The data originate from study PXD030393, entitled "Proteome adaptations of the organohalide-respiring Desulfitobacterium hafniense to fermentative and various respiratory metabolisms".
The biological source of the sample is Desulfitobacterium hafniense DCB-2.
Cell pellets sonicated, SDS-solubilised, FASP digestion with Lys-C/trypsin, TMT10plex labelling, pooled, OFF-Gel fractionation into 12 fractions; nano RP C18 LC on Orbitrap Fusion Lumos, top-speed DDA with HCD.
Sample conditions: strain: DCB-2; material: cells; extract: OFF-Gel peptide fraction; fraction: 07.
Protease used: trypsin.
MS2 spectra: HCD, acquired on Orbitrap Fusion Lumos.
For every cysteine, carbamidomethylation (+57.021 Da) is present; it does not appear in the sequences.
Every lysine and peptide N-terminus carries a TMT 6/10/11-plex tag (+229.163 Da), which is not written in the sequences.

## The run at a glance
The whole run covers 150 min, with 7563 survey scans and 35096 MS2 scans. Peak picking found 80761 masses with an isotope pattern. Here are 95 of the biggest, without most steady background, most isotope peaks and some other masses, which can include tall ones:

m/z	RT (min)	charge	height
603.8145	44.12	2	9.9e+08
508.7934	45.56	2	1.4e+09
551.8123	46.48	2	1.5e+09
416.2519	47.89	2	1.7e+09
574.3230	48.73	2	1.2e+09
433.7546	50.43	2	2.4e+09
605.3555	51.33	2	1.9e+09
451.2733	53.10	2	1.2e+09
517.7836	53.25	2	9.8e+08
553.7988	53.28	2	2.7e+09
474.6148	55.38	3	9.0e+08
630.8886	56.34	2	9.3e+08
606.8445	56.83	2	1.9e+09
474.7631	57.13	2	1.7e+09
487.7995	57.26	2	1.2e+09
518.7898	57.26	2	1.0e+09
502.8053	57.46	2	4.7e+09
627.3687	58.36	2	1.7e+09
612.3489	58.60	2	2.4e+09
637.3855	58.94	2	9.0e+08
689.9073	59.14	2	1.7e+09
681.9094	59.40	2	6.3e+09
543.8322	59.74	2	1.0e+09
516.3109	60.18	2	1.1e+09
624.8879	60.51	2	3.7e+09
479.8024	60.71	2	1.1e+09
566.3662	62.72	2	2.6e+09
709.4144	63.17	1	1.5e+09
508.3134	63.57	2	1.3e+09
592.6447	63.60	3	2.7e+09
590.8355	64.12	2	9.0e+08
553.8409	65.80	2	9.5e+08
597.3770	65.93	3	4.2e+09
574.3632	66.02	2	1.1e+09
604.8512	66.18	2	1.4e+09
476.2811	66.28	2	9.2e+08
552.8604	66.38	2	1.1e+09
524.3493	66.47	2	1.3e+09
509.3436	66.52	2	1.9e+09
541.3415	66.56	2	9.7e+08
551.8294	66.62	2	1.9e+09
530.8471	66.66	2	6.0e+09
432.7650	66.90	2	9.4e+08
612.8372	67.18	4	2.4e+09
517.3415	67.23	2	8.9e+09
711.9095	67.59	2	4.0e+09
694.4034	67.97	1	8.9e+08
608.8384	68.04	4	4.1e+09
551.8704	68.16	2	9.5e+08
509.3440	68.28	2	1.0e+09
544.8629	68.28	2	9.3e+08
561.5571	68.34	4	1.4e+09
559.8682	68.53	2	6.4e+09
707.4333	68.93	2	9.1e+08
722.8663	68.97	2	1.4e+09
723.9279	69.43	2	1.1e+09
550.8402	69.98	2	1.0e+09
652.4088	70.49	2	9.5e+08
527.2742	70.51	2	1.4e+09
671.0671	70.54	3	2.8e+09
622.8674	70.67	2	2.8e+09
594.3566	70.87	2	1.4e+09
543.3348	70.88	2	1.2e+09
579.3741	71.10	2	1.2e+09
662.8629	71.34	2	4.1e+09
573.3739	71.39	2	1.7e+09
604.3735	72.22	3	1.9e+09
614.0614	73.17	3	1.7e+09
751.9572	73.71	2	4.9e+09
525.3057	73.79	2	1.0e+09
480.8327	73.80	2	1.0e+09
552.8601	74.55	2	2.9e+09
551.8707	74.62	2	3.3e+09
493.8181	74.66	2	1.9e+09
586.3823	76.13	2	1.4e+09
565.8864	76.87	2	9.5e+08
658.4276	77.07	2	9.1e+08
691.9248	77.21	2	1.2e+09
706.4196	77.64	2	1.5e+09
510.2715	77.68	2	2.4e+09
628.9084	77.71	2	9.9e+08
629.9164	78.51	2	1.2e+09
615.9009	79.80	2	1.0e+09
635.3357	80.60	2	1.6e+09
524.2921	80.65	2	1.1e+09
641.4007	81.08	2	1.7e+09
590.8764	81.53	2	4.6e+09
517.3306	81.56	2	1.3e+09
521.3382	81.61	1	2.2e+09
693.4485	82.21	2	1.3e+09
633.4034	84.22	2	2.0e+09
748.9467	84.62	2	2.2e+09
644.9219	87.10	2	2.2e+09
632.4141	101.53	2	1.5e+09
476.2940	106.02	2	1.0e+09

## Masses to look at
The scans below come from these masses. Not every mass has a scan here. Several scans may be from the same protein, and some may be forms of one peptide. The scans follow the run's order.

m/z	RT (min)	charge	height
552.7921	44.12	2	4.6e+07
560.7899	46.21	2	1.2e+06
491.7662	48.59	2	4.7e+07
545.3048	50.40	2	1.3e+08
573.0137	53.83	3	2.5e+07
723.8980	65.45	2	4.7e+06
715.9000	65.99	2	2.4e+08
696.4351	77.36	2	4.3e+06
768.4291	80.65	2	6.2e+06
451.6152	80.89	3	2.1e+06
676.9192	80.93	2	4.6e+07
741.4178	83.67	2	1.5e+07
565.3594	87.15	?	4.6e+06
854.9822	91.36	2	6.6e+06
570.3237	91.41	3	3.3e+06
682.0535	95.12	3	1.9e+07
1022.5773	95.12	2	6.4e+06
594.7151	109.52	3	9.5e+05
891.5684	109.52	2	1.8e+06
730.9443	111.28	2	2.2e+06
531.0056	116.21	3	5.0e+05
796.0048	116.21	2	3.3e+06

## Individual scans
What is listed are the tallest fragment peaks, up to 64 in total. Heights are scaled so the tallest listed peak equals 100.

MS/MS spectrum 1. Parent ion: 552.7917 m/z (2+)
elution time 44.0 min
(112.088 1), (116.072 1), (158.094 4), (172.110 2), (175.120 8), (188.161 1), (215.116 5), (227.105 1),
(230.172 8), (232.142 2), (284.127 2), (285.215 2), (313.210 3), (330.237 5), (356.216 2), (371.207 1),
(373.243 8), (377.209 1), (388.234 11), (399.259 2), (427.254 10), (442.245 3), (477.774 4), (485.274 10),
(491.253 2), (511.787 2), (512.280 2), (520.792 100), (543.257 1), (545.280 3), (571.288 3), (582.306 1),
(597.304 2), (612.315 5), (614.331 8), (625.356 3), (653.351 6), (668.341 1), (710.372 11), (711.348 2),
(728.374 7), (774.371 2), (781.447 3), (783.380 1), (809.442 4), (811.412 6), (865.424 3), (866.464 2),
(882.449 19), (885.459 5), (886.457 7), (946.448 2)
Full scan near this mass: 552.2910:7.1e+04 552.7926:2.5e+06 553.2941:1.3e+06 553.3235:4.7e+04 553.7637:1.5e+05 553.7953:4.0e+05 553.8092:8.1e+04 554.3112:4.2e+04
Suggested sequence: M(ox)NPEGVGR, probability 99%
Peak identities: precursor-CH4SO++ = 520.792 | y4 = 388.234 | b5-CH4SO = 710.372 | b2-CH4SO = 427.254 | intact tag = 230.172 | y6 = 614.331 | y1 = 175.120 | y7 = 728.374 | b4-CH4SO = 653.351 | y2-NH3 = 215.116 | b6-CH4SO = 809.442 | y1-NH3 = 158.094 | b2 = 491.253 | b7-CH4SO = 866.464 | y7-NH3 = 711.348 | b5 = 774.371 | y6-NH3 = 597.304 | y2 = 232.142 | Imm-R-NH3 = 112.088 | y4-NH3 = 371.207 | b1 = 377.209

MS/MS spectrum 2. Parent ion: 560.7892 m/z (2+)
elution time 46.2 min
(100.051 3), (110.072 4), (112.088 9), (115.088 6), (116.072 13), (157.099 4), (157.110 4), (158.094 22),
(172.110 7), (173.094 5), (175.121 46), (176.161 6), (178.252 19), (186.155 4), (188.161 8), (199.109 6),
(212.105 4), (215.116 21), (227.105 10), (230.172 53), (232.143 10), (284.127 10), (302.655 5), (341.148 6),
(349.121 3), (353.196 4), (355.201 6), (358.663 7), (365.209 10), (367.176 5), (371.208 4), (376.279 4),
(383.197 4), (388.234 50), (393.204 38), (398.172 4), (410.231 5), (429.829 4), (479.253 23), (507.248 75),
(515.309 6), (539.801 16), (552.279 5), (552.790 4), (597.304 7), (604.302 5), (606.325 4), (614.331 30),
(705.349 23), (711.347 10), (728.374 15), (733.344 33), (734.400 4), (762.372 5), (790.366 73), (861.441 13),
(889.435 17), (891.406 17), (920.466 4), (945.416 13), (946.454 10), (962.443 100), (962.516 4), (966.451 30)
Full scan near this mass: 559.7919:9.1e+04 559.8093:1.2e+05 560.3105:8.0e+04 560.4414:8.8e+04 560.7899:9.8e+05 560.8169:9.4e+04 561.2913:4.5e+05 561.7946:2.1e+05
Against scan 1, this peptide measures about 16.00 Da heavier. Recurring here: scan 1's y1, y2, y4, y6 and y7. Shifted by that mass: that scan's b1 to 393.204, b2 to 507.248, b5 to 790.366.
Suggested sequence: M(diox)NPEGVGR, probability 90%
Peak identities: b2 = 507.248 | b5 = 790.366 | intact tag = 230.172 | y4 = 388.234 | y1 = 175.121 | b1 = 393.204 | b4 = 733.344 | y6 = 614.331 | a2 = 479.253 | a4 = 705.349 | y1-NH3 = 158.094 | y2-NH3 = 215.116 | b6 = 889.435 | y7 = 728.374 | a6 = 861.441 | b7 = 946.454 | int(PEG) = 284.127 | y2 = 232.143 | y7-NH3 = 711.347 | a1 = 365.209 | int(PE) = 227.105 | Imm-R-NH3 = 112.088 | y6-NH3 = 597.304 | int(NPE) = 341.148 | int(PE-CO) = 199.109 | b3 = 604.302 | a5 = 762.372 | precursor-NH3++ = 552.279 | y4-NH3 = 371.208 | int(PEGV) = 383.197 | int(GV) = 157.099 | int(NP) = 212.105 | int(NPEG) = 398.172 | y1-H2O = 157.110

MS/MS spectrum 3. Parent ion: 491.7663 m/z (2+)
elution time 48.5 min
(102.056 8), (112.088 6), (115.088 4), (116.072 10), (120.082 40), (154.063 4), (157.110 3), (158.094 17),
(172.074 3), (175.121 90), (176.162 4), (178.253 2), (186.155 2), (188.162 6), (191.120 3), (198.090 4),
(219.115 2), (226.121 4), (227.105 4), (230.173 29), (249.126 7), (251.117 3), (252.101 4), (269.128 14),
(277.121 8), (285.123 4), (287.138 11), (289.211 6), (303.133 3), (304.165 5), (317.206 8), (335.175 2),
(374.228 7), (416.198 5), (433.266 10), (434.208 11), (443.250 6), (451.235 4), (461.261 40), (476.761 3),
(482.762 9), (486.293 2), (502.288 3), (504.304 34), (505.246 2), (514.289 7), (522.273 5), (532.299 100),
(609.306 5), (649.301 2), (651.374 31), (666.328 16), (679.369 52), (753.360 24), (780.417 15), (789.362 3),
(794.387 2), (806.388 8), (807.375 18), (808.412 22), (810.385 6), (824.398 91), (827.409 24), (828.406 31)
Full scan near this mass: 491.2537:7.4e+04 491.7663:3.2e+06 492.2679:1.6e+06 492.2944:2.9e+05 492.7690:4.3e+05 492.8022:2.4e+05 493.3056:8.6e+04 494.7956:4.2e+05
Suggested sequence: SGSAFER, probability 99%
Peak identities: b4 = 532.299 | y1 = 175.121 | b5 = 679.369 | Imm-F = 120.082 | b3 = 461.261 | a4 = 504.304 | a5 = 651.374 | intact tag = 230.173 | b6 = 808.412 | y1-NH3 = 158.094 | y6 = 666.328 | a6 = 780.417 | y3-NH3 = 434.208 | y2-NH3 = 287.138 | a3 = 433.266 | precursor-H2O++ = 482.762 | int(FE) = 277.121 | b1 = 317.206 | Imm-E = 102.056 | int(FE-CO) = 249.126 | b2 = 374.228 | b4-H2O = 514.289 | b3-H2O = 443.250 | a1 = 289.211 | Imm-R-NH3 = 112.088 | y2 = 304.165 | y4 = 522.273 | y5 = 609.306 | y3 = 451.235 | int(AF-CO) = 191.120 | y1-H2O = 157.110 | int(AF) = 219.115 | y4-NH3 = 505.246 | y6-NH3 = 649.301

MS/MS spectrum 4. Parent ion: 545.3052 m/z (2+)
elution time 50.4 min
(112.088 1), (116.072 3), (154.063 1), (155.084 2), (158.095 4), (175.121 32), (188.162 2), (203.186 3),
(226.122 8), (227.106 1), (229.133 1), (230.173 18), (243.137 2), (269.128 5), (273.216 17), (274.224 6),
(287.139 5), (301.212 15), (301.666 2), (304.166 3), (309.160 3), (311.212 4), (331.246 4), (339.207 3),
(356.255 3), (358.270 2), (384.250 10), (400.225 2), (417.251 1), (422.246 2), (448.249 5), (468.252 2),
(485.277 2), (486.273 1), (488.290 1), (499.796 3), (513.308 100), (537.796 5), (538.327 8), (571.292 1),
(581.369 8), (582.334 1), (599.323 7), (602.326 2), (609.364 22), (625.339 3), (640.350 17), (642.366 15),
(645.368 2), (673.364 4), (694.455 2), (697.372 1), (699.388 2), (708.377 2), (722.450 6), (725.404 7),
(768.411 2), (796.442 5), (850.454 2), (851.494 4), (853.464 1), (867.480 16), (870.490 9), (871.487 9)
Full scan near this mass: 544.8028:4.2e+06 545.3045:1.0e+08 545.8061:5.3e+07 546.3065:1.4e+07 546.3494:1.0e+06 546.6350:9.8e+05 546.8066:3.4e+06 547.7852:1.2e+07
Suggested sequence: AM(ox)PGAIER, probability 99%
Peak identities: precursor-CH4SO++ = 513.308 | y1 = 175.121 | b5-CH4SO = 609.364 | intact tag = 230.173 | a1 = 273.216 | b1 = 301.212 | y6 = 642.366 | b2-CH4SO = 384.250 | b4-CH4SO = 538.327 | int(PGA) = 226.122 | y7-CH4SO = 725.404 | b6-CH4SO = 722.450 | y2-NH3 = 287.139 | b2 = 448.249 | y1-NH3 = 158.095 | b5 = 673.364 | b7-CH4SO = 851.494 | y6-NH3 = 625.339 | int(PGAI) = 339.207 | y2 = 304.166 | y3-NH3 = 400.225 | b4 = 602.326 | int(PGAIE) = 468.252 | a5 = 645.368 | y4 = 488.290 | Imm-R-NH3 = 112.088 | y3 = 417.251

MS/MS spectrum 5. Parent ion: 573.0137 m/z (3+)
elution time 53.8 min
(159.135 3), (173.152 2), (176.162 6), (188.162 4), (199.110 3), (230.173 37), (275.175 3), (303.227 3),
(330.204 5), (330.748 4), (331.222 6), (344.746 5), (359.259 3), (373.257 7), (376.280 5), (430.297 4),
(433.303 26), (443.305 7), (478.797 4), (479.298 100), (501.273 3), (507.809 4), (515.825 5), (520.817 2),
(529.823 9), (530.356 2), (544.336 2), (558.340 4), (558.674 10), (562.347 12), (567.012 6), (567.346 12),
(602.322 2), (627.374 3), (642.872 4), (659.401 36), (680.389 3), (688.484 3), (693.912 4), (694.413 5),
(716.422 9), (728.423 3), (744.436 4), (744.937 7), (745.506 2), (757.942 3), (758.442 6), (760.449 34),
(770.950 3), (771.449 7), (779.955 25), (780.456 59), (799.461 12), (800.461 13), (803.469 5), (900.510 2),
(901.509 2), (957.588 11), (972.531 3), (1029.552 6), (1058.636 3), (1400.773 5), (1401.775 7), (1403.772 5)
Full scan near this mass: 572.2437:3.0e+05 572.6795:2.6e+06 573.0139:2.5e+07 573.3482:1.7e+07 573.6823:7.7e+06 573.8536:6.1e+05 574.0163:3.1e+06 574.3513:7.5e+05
Suggested sequence: TKGPDTPEGK, probability 99%
Peak identities: b5++ = 479.298 | intact tag = 230.173 | y4 = 659.401 | y5 = 760.449 | y2 = 433.303 | y3 = 562.347 | b5 = 957.588 | b6++ = 529.823 | b3++ = 373.257 | y8 = 1029.552 | precursor-H2O+++ = 567.012 | b1 = 331.222 | y1 = 376.280 | b2++ = 344.746 | y4++ = 330.204 | y9++ isotope = 694.413 | b8++ = 642.872 | y9++ = 693.912 | y7 = 972.531 | a1 = 303.227 | int(TP) = 199.110 | int(KGPD) = 627.374 | b2 = 688.484 | b6 = 1058.636 | b6-H2O++ = 520.817 | b3 = 745.506 | y3-H2O = 544.336

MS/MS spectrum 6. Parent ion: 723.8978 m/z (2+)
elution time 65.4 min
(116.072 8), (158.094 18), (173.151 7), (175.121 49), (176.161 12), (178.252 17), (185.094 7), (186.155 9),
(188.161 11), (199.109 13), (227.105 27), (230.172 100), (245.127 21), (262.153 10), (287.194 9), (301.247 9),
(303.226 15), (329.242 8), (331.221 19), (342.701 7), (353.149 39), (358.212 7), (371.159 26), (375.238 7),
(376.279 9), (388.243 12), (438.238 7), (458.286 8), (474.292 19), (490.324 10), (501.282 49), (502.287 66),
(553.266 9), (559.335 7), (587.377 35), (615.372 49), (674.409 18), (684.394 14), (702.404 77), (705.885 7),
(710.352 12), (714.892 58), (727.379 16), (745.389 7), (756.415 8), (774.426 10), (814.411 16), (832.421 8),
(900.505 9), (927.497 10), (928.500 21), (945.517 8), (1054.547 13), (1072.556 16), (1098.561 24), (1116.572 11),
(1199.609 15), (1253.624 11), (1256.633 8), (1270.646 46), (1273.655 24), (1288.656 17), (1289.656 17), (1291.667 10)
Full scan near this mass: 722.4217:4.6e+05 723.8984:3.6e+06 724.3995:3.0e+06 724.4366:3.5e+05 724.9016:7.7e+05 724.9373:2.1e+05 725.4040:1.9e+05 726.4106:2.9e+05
Suggested sequence: TGNLSP(ox)EQLSR, probability 45%
Peak identities: intact tag = 230.172 | b5 = 702.404 | b3 = 502.287 | precursor-H2O++ = 714.892 | y1 = 175.121 | b4 = 615.372 | int(P(ox)EQ-H2O) = 353.149 | a4 = 587.377 | int(P(ox)EQ) = 371.159 | y10-H2O = 1098.561 | y2-NH3 = 245.127 | b1 = 331.221 | a3 = 474.292 | y1-NH3 = 158.094 | a5 = 674.409 | y6-H2O = 727.379 | b8 = 1072.556 | y7-H2O = 814.411 | a1 = 303.226 | b5-H2O = 684.394 | b8-H2O = 1054.547 | b2 = 388.243 | y10 = 1116.572 | y8-H2O = 927.497 | y2 = 262.153 | y7 = 832.421 | y8 = 945.517 | y3-NH3 = 358.212 | y6 = 745.389 | y3 = 375.238

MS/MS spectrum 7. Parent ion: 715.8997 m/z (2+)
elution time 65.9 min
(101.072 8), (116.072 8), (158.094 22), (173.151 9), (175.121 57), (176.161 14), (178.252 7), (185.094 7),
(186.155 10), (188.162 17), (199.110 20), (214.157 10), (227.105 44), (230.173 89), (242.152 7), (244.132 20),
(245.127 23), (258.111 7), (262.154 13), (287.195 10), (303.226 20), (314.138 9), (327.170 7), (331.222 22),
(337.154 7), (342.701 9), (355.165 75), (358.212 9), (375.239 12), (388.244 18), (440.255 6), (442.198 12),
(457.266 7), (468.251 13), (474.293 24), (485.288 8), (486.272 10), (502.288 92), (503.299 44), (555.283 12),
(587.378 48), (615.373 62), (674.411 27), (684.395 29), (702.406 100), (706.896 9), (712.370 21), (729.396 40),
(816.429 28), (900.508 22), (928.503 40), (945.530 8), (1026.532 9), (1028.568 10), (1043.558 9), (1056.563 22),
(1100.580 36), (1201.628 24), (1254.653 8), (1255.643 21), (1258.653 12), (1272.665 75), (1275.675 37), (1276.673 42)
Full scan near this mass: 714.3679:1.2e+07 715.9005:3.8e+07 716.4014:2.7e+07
Suggested sequence: TGNLSPEQLSR, probability 99%
Peak identities: b5 = 702.406 | b3 = 502.288 | intact tag = 230.173 | int(PEQ) = 355.165 | b4 = 615.373 | y1 = 175.121 | a4 = 587.378 | int(PE) = 227.105 | y4 = 503.299 | b7 = 928.503 | y6 = 729.396 | y10 = 1100.580 | b5-H2O = 684.395 | y7 = 816.429 | a5 = 674.411 | a3 = 474.293 | y2-NH3 = 245.127 | b8 = 1056.563 | y1-NH3 = 158.094 | b1 = 331.222 | a7 = 900.508 | y6-NH3 = 712.370 | a1 = 303.226 | int(PE-CO) = 199.110 | b2 = 388.244 | y2 = 262.154 | int(PEQL) = 468.251 | int(SPEQ) = 442.198 | int(PEQLS) = 555.283 | y3 = 375.239 | y4-NH3 = 486.272 | int(QL-CO) = 214.157 | a8 = 1028.568 | y9-NH3 = 1026.532 | precursor-H2O++ = 706.896 | y9 = 1043.558 | y3-NH3 = 358.212 | int(SPE) = 314.138 | Imm-Q = 101.072 | y4-H2O = 485.288 | int(PEQ-H2O) = 337.154 | int(SP) = 185.094 | int(EQ) = 258.111 | int(QL) = 242.152

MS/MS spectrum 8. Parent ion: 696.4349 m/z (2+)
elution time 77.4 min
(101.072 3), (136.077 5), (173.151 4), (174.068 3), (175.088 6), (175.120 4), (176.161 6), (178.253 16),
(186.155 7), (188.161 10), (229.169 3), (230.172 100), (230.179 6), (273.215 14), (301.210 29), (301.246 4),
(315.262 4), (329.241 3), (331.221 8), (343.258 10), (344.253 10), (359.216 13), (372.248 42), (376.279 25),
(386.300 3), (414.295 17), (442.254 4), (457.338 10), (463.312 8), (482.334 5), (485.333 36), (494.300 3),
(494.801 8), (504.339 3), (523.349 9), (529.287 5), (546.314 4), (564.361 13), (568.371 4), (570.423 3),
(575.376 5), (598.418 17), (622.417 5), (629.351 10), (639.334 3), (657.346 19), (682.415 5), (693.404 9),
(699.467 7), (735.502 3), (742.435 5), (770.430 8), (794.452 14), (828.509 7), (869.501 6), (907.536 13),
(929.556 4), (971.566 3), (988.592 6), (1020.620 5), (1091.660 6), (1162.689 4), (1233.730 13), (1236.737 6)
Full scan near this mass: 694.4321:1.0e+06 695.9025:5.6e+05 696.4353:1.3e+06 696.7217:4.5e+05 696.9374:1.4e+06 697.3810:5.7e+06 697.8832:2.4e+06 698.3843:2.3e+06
Suggested sequence: AALLTETSK, probability 99%
Peak identities: intact tag = 230.172 | b2 = 372.248 | b3 = 485.333 | b1 = 301.210 | y1 = 376.279 | b4 = 598.418 | y5 = 794.452 | a1 = 273.215 | y3 = 564.361 | y6 = 907.536 | a2 = 344.253 | a3 = 457.338 | y4 = 693.404 | y2 = 463.312 | b5 = 699.467 | b6 = 828.509 | y8 = 1091.660 | y7 = 1020.620 | b7 = 929.556 | a4 = 570.423

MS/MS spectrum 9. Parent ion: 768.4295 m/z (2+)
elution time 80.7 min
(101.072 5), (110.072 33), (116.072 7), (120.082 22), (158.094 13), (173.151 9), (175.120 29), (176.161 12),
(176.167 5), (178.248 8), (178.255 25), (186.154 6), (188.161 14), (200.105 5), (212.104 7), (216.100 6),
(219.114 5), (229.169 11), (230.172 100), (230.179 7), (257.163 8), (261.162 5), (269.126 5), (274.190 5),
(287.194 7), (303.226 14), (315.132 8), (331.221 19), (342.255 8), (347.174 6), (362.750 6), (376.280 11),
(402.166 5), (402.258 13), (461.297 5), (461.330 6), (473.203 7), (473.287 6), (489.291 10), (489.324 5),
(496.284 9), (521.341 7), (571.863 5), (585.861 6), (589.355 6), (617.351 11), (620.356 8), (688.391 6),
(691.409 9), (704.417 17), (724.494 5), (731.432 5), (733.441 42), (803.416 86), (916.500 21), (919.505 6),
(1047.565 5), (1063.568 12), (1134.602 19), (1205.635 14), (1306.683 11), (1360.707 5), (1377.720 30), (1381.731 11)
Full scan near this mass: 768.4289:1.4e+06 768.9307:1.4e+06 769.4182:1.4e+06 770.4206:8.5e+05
Suggested sequence: TASQADIFAQVR, probability 99%
Peak identities: intact tag = 230.172 | b6 = 803.416 | y6 = 733.441 | y1 = 175.120 | Imm-F = 120.082 | b7 = 916.500 | b1 = 331.221 | b9 = 1134.602 | a1 = 303.226 | y11 = 1205.635 | b2 = 402.258 | y1-NH3 = 158.094 | b8 = 1063.568 | b4 = 617.351 | b3 = 489.291 | int(QAD) = 315.132 | y2-NH3 = 257.163 | y5 = 620.356 | y8 = 919.505 | int(SQ) = 216.100 | a4 = 589.355 | int(FAQ) = 347.174 | b5 = 688.391 | y4 = 473.287 | Imm-Q = 101.072 | int(QA) = 200.105 | y2 = 274.190 | int(FA) = 219.114 | int(IF) = 261.162 | a3 = 461.297 | y9 = 1047.565 | int(SQAD) = 402.166

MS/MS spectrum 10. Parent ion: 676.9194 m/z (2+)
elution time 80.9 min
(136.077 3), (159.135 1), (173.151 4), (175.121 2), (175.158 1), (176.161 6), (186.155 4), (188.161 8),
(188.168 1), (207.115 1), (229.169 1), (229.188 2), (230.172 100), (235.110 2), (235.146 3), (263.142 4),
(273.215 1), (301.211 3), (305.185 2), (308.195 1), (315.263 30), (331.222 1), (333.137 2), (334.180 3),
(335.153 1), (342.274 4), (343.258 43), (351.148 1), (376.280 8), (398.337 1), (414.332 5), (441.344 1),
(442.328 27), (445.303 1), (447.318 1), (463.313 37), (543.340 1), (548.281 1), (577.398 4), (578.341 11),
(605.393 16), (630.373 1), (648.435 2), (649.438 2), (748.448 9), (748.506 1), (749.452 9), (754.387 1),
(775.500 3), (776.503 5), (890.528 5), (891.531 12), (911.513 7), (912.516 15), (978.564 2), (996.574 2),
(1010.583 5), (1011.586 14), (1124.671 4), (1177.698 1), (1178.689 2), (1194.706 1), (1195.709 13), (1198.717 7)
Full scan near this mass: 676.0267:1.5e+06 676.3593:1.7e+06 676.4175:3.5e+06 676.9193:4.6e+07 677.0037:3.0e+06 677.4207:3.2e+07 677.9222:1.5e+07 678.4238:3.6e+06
Suggested sequence: IVYAVDSK, probability 99%
Peak identities: intact tag = 230.172 | b1 = 343.258 | y2 = 463.313 | a1 = 315.263 | b2 = 442.328 | b3 = 605.393 | y3 = 578.341 | y5 = 748.448 | y1 = 376.280 | y6 = 911.513 | b6 = 890.528 | a2 = 414.332 | y7 = 1010.583 | a3 = 577.398 | int(VY) = 263.142 | int(VYA) = 334.180 | Imm-Y = 136.077 | int(VY-CO) = 235.146 | b5 = 775.500 | int(YA) = 235.110 | y2-H2O = 445.303 | int(YA-CO) = 207.115

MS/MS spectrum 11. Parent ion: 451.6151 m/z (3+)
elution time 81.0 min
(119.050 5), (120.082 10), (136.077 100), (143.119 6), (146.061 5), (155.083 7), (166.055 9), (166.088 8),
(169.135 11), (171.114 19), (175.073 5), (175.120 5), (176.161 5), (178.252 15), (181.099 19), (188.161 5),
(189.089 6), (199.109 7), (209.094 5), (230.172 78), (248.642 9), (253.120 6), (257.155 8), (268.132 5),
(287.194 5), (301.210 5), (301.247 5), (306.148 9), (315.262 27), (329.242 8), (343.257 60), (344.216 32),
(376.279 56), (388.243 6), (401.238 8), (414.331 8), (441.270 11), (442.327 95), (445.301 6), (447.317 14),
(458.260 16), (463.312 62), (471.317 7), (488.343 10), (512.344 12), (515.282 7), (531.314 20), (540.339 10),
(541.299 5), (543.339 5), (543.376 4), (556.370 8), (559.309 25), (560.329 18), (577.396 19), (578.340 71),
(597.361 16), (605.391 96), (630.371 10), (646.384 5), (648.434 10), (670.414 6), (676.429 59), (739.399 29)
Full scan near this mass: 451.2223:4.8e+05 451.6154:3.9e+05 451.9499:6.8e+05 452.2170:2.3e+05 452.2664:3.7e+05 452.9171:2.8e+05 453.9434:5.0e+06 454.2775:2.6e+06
Same neutral mass as scan 10, at another charge and at about the same time. Shared peaks include scan 10's b1, b2, b3, y1, y2 and y3.
Suggested sequence: IVYAVDSK, probability 99%
Peak identities: Imm-Y = 136.077 | b3 = 605.391 | b2 = 442.327 | intact tag = 230.172 | y3 = 578.340 | y2 = 463.312 | b1 = 343.257 | b4 = 676.429 | y1 = 376.279 | a1 = 315.262 | int(AV) = 171.114 | a3 = 577.396 | y3-H2O = 560.329 | a4 = 648.434 | a2 = 414.331 | int(AV-CO) = 143.119 | y2-H2O = 445.301

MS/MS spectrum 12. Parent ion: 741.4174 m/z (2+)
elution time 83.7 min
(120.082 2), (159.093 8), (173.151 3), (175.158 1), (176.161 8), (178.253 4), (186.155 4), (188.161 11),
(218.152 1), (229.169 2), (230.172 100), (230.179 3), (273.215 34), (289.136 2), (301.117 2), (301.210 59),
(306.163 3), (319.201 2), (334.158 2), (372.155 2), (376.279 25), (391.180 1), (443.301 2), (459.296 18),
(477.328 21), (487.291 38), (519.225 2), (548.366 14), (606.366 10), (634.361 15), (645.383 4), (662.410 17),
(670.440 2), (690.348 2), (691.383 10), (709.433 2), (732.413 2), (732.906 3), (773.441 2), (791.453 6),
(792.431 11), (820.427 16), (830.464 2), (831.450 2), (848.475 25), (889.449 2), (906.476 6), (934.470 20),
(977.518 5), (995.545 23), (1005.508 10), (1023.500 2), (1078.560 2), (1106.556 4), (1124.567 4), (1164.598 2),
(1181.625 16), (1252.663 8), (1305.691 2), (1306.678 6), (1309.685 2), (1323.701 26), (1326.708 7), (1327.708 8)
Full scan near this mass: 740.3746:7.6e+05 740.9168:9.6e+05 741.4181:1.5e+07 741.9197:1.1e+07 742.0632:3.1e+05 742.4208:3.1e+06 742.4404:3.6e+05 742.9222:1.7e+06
Suggested sequence: AWFGENATK, probability 99%
Peak identities: intact tag = 230.172 | b1 = 301.210 | b2 = 487.291 | a1 = 273.215 | y6 = 848.475 | y1 = 376.279 | y7 = 995.545 | y2 = 477.328 | b6 = 934.470 | a2 = 459.296 | y4 = 662.410 | y8 = 1181.625 | b5 = 820.427 | b3 = 634.361 | y3 = 548.366 | a5 = 792.431 | b4 = 691.383 | a3 = 606.366 | b7 = 1005.508 | Imm-W = 159.093 | y5 = 791.453 | a6 = 906.476 | a7 = 977.518 | b8 = 1106.556 | y4-NH3 = 645.383 | int(WF-CO) = 306.163 | precursor-NH3++ = 732.906 | int(GEN) = 301.117 | Imm-F = 120.082 | a8 = 1078.560 | y8-NH3 = 1164.598 | y6-H2O = 830.464 | precursor-H2O++ = 732.413 | int(WF) = 334.158 | int(GENA) = 372.155 | y5-H2O = 773.441 | y6-NH3 = 831.450 | int(WFG) = 391.180

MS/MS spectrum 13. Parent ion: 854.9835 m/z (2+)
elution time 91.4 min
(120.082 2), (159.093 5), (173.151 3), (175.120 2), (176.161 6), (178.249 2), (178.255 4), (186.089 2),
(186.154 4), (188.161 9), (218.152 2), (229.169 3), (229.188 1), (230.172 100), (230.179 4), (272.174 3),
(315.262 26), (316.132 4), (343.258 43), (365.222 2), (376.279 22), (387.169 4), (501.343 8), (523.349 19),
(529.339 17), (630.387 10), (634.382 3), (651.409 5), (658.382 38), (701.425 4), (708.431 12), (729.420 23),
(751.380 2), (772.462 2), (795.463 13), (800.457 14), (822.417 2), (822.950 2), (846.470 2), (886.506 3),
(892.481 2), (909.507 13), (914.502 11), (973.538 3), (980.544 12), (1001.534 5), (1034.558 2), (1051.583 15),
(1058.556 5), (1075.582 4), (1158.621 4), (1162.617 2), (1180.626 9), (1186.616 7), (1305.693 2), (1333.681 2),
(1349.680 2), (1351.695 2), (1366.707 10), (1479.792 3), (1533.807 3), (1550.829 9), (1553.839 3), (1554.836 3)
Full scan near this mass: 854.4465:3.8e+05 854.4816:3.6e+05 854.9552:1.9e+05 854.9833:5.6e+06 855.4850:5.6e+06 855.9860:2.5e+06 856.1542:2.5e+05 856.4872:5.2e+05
Suggested sequence: LWEAANSGQFK, probability 99%
Peak identities: intact tag = 230.172 | b1 = 343.258 | b3 = 658.382 | a1 = 315.262 | b4 = 729.420 | y1 = 376.279 | y2 = 523.349 | b2 = 529.339 | y8 = 1051.583 | b5 = 800.457 | y5 = 795.463 | y6 = 909.507 | y7 = 980.544 | y4 = 708.431 | b6 = 914.502 | a3 = 630.387 | y10 = 1366.707 | y9 = 1180.626 | a2 = 501.343 | b9 = 1186.616 | b7 = 1001.534 | y3 = 651.409 | b8 = 1058.556 | Imm-W = 159.093 | a4 = 701.425 | int(WE) = 316.132 | int(WEA) = 387.169 | a9 = 1158.621 | a6 = 886.506 | a7 = 973.538 | y3-NH3 = 634.382 | a5 = 772.462 | y10-NH3 = 1349.680 | y6-NH3 = 892.481 | y9-H2O = 1162.617 | precursor-NH3++ = 846.470 | y8-NH3 = 1034.558 | a10 = 1305.693 | int(AN) = 186.089 | Imm-F = 120.082 | b10 = 1333.681

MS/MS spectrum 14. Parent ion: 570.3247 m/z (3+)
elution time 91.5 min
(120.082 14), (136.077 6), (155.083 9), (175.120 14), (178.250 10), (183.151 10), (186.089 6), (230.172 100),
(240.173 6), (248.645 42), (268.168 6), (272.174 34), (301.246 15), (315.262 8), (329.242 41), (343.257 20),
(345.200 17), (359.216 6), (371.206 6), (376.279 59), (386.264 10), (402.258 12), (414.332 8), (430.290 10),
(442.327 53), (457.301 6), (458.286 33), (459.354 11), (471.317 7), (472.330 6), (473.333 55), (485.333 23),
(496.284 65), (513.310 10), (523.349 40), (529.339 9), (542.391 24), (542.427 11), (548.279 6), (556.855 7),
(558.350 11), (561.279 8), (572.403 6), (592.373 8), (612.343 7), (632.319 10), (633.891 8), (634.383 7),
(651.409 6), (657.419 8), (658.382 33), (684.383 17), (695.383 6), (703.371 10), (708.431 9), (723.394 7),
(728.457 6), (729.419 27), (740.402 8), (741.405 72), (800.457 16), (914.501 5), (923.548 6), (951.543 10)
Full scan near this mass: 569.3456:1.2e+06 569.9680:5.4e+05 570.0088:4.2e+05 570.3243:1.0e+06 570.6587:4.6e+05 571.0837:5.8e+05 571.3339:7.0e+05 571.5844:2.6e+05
Same neutral mass as scan 13, at another charge and at about the same time. Recurring here: that scan's b3, b4, b5, b6, y1, y2, y3 and y4.
Suggested sequence: LWEAANSGQFK, probability 99%
Peak identities: intact tag = 230.172 | y1 = 376.279 | y2 = 523.349 | b3 = 658.382 | b4 = 729.419 | b1 = 343.257 | b5 = 800.457 | Imm-F = 120.082 | y4 = 708.431 | b2 = 529.339 | a1 = 315.262 | y3-NH3 = 634.383 | y3 = 651.409 | b6 = 914.501

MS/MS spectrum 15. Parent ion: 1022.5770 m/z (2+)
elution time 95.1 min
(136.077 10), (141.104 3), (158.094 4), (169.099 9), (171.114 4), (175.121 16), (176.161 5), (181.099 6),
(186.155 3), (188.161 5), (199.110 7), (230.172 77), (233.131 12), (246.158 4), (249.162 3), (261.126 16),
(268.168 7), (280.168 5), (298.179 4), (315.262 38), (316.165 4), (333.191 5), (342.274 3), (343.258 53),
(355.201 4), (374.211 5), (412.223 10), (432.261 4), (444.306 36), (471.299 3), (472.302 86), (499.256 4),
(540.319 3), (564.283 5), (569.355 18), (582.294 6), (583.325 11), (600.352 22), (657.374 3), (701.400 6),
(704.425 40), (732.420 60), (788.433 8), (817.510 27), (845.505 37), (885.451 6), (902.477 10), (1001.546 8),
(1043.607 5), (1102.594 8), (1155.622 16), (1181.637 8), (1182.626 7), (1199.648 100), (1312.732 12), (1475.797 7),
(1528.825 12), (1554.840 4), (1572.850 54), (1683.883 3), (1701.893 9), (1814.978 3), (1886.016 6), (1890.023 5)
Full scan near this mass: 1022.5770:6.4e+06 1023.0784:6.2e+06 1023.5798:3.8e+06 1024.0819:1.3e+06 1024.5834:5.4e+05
Suggested sequence: LEPYIPTVNSTPAVSAR, probability 99%
Peak identities: y12 = 1199.648 | b2 = 472.302 | intact tag = 230.172 | b4 = 732.420 | y15 = 1572.850 | b1 = 343.258 | a4 = 704.425 | a1 = 315.262 | b5 = 845.505 | a2 = 444.306 | a5 = 817.510 | y6 = 600.352 | b3 = 569.355 | int(PY) = 261.126 | y1 = 175.121 | int(PY-CO) = 233.131 | y13 = 1312.732 | y6-NH3 = 583.325 | int(PTVN) = 412.223 | Imm-Y = 136.077 | y9 = 902.477 | y16 = 1701.893 | int(PA) = 169.099 | y8 = 788.433 | y10 = 1001.546 | y12-H2O = 1181.637 | y11 = 1102.594 | y12-NH3 = 1182.626 | int(PAV) = 268.168 | int(PT) = 199.110 | y14 = 1475.797 | y9-NH3 = 885.451 | y7 = 701.400 | int(PT-H2O) = 181.099 | int(PTV-H2O) = 280.168 | b7 = 1043.607 | int(PYI) = 374.211 | y3 = 333.191 | y3-NH3 = 316.165 | y15-H2O = 1554.840 | int(PAVS) = 355.201 | y1-NH3 = 158.094 | int(AV) = 171.114 | y2 = 246.158 | int(PTVNS) = 499.256 | y4 = 432.261 | int(PTV) = 298.179 | y16-H2O = 1683.883 | int(PA-CO) = 141.104

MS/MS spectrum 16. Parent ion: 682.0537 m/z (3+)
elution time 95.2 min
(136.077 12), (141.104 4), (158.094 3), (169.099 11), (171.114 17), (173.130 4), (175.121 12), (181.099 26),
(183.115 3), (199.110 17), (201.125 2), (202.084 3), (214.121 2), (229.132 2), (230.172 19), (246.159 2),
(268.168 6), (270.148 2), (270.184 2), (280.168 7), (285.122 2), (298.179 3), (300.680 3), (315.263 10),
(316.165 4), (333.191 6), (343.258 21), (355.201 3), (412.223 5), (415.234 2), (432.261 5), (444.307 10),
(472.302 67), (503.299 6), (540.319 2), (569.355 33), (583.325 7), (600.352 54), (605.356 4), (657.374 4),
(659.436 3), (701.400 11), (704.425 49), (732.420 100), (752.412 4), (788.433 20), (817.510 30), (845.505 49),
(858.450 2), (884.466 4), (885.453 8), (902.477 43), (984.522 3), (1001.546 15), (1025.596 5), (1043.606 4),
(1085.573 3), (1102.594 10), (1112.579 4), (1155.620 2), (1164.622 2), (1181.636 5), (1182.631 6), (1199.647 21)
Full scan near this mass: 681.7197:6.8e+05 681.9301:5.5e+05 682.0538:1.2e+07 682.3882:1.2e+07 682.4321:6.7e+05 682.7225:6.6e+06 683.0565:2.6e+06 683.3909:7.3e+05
The same neutral mass as scan 15, at another charge and at about the same time. The peaks in common include that scan's y4, y6, y7, y8, y9, y10, y11 and y12.
Suggested sequence: LEPYIPTVNSTPAVSAR, probability 99%
Peak identities: b4 = 732.420 | b2 = 472.302 | y6 = 600.352 | a4 = 704.425 | b5 = 845.505 | y9 = 902.477 | b3 = 569.355 | a5 = 817.510 | int(PT-H2O) = 181.099 | y12 = 1199.647 | b1 = 343.258 | y8 = 788.433 | intact tag = 230.172 | int(PT) = 199.110 | int(AV) = 171.114 | y10 = 1001.546 | Imm-Y = 136.077 | y1 = 175.121 | int(PA) = 169.099 | y7 = 701.400 | y11 = 1102.594 | a1 = 315.263 | a2 = 444.307 | y9-NH3 = 885.453 | int(PTV-H2O) = 280.168 | y6-NH3 = 583.325 | y12-NH3 = 1182.631 | int(PAV) = 268.168 | y3 = 333.191 | y5 = 503.299 | b7-H2O = 1025.596 | y12-H2O = 1181.636 | y4 = 432.261 | int(PTVN) = 412.223 | int(TV-CO) = 173.130 | y3-NH3 = 316.165 | y9-H2O = 884.466 | b7 = 1043.606 | int(PA-CO) = 141.104 | int(TV-H2O) = 183.115 | y10-NH3 = 984.522 | int(NS) = 202.084 | y11-NH3 = 1085.573 | y1-NH3 = 158.094 | int(PAVS) = 355.201 | int(PTV) = 298.179 | y6++ = 300.680 | y2 = 246.159 | int(VN) = 214.121 | y2-NH3 = 229.132 | int(TV) = 201.125 | int(TPA) = 270.148 | y4-NH3 = 415.234

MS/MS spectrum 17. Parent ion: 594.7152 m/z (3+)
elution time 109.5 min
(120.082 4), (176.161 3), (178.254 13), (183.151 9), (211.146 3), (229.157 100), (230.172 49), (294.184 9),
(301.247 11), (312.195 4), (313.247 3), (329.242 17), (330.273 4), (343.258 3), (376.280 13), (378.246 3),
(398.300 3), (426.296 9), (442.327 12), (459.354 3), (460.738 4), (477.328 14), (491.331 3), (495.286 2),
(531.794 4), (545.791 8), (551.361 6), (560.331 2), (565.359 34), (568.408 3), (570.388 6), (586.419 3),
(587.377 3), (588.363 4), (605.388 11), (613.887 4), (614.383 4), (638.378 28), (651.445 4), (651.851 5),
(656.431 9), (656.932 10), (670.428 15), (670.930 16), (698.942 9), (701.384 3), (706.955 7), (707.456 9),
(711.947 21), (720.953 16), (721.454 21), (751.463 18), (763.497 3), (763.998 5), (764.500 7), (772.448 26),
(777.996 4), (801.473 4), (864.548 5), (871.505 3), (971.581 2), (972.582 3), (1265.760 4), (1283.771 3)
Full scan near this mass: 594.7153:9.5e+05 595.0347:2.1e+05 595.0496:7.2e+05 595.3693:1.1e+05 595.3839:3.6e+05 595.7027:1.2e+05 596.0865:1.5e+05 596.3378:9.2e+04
Suggested sequence: VLQSDKPLTIPL, probability 99%
Peak identities: y2 = 229.157 | intact tag = 230.172 | b6++ = 565.359 | b5 = 772.448 | b9++ isotope = 721.454 | b9-H2O++ = 711.947 | b1 = 329.242 | b8++ isotope = 670.930 | b9++ = 720.953 | b8++ = 670.428 | b2 = 442.327 | a1 = 301.247 | int(PLT-H2O) = 294.184 | b3 = 570.388 | b7++ isotope = 614.383 | b7++ = 613.887 | int(PLT) = 312.195 | y2-H2O = 211.146 | int(KPL) = 568.408 | int(SDK) = 560.331

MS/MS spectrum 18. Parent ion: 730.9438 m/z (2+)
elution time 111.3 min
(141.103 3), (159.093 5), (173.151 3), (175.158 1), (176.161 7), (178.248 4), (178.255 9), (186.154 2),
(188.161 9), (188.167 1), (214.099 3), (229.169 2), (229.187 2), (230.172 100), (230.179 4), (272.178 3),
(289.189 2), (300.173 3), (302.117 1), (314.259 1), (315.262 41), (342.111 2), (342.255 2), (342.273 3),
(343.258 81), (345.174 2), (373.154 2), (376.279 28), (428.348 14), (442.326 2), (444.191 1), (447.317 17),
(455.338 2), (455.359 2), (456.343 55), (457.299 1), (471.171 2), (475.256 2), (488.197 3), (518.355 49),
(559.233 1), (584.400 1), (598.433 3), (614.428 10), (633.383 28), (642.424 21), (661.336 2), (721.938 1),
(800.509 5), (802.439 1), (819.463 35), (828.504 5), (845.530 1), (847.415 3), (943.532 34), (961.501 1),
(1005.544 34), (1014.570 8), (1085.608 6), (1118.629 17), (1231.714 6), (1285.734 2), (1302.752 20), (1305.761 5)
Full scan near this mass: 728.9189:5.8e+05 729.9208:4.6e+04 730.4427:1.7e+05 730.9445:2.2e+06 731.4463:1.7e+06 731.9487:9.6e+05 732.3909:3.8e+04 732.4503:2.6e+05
Suggested sequence: LIWWDAAK, probability 99%
Peak identities: intact tag = 230.172 | b1 = 343.258 | b2 = 456.343 | y3 = 518.355 | a1 = 315.262 | y5 = 819.463 | y6 = 1005.544 | b5 = 943.532 | y4 = 633.383 | y1 = 376.279 | b3 = 642.424 | y7 = 1118.629 | y2 = 447.317 | a2 = 428.348 | a3 = 614.428 | b6 = 1014.570 | b7 = 1085.608 | Imm-W = 159.093 | a4 = 800.509 | b4 = 828.504 | int(IW) = 300.173 | int(WWD) = 488.197 | int(IW-CO) = 272.178 | int(WDA) = 373.154 | precursor-H2O++ = 721.938 | int(WDAA) = 444.191 | int(WD) = 302.117 | int(WWDA) = 559.233 | y5-NH3 = 802.439

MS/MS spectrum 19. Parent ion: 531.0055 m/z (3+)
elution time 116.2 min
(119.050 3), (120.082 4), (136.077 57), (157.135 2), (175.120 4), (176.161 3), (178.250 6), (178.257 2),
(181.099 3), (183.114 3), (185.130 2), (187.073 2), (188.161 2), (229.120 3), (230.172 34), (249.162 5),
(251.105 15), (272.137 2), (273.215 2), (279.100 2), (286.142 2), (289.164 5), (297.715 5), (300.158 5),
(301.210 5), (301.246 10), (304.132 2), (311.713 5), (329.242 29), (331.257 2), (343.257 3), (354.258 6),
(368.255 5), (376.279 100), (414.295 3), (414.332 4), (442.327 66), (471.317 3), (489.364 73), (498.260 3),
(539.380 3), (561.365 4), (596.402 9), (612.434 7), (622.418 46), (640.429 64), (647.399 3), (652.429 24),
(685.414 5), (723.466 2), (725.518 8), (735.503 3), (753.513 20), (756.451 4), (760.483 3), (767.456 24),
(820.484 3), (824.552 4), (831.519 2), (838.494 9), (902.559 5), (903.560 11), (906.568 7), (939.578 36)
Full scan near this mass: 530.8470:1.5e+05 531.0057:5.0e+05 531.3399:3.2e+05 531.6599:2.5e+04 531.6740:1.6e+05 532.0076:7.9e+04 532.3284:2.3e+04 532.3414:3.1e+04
Suggested sequence: VLPTLADYLK, probability 99%
Peak identities: y1 = 376.279 | y2 = 489.364 | b2 = 442.327 | b4 = 640.429 | Imm-Y = 136.077 | b4-H2O = 622.418 | b7 = 939.578 | intact tag = 230.172 | b1 = 329.242 | y4 = 767.456 | y3 = 652.429 | b5 = 753.513 | int(DY-CO) = 251.105 | a1 = 301.246 | y5 = 838.494 | a5 = 725.518 | a4 = 612.434 | int(LAD) = 300.158 | b6 = 824.552 | a2 = 414.332 | b3 = 539.380 | int(PTLAD) = 498.260 | y5-H2O = 820.484 | b5-H2O = 735.503 | int(AD) = 187.073 | int(DY) = 279.100 | int(LA) = 185.130 | int(LA-CO) = 157.135

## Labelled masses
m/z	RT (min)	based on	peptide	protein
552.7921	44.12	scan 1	M(ox)NPEGVGR	Formate dehydrogenase, alpha subunit (B8FUK6)
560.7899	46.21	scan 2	M(diox)NPEGVGR	Formate dehydrogenase, alpha subunit (B8FUK6)
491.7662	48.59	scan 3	SGSAFER	Formate dehydrogenase, alpha subunit (B8FUK6)
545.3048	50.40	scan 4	AM(ox)PGAIER	Ferredoxin (B8FXA0)
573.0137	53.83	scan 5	TKGPDTPEGK	Formate dehydrogenase, alpha subunit (B8FUK6)
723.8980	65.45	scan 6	TGNLSP(ox)EQLSR (only a guess)	Ferredoxin (B8FXA0), if the peptide is right
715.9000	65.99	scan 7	TGNLSPEQLSR	Ferredoxin (B8FXA0)
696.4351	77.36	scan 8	AALLTETSK	Ferredoxin (B8FXA0)
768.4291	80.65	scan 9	TASQADIFAQVR	Formate dehydrogenase, alpha subunit (B8FUK6)
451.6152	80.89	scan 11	IVYAVDSK	Ferredoxin (B8FXA0)
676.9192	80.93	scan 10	IVYAVDSK	Ferredoxin (B8FXA0)
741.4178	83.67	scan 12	AWFGENATK	Formate dehydrogenase, alpha subunit (B8FUK6)
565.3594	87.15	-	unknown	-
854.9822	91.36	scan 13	LWEAANSGQFK	Formate dehydrogenase, alpha subunit (B8FUK6)
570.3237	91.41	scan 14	LWEAANSGQFK	Formate dehydrogenase, alpha subunit (B8FUK6)
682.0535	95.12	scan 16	LEPYIPTVNSTPAVSAR	Ferredoxin (B8FXA0)
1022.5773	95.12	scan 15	LEPYIPTVNSTPAVSAR	Ferredoxin (B8FXA0)
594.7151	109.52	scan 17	VLQSDKPLTIPL	Ferredoxin (B8FXA0)
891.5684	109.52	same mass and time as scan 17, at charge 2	VLQSDKPLTIPL	Ferredoxin (B8FXA0)
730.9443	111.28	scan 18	LIWWDAAK	Formate dehydrogenase, alpha subunit (B8FUK6)
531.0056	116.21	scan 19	VLPTLADYLK	Formate dehydrogenase, alpha subunit (B8FUK6)
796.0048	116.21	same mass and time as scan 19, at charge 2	VLPTLADYLK	Formate dehydrogenase, alpha subunit (B8FUK6)

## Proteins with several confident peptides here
- Scans 1, 2, 3, 5, 9, 12, 13, 14, 18 and 19: 8 peptides of Formate dehydrogenase, alpha subunit (Dhaf_4271, B8FUK6). These scans cover residues 259-270, 475-481, 489-497, 520-530, 688-697, 767-774, 789-798 and 803-810 of its 1016 residues.
- Scans 4, 7, 8, 10, 11, 15, 16 and 17: 6 peptides of Ferredoxin (Dhaf_2795, B8FXA0). These scans cover residues 61-71, 107-115, 156-167, 253-260, 317-333 and 416-423 of its 638 residues. Scan 6 may belong here too.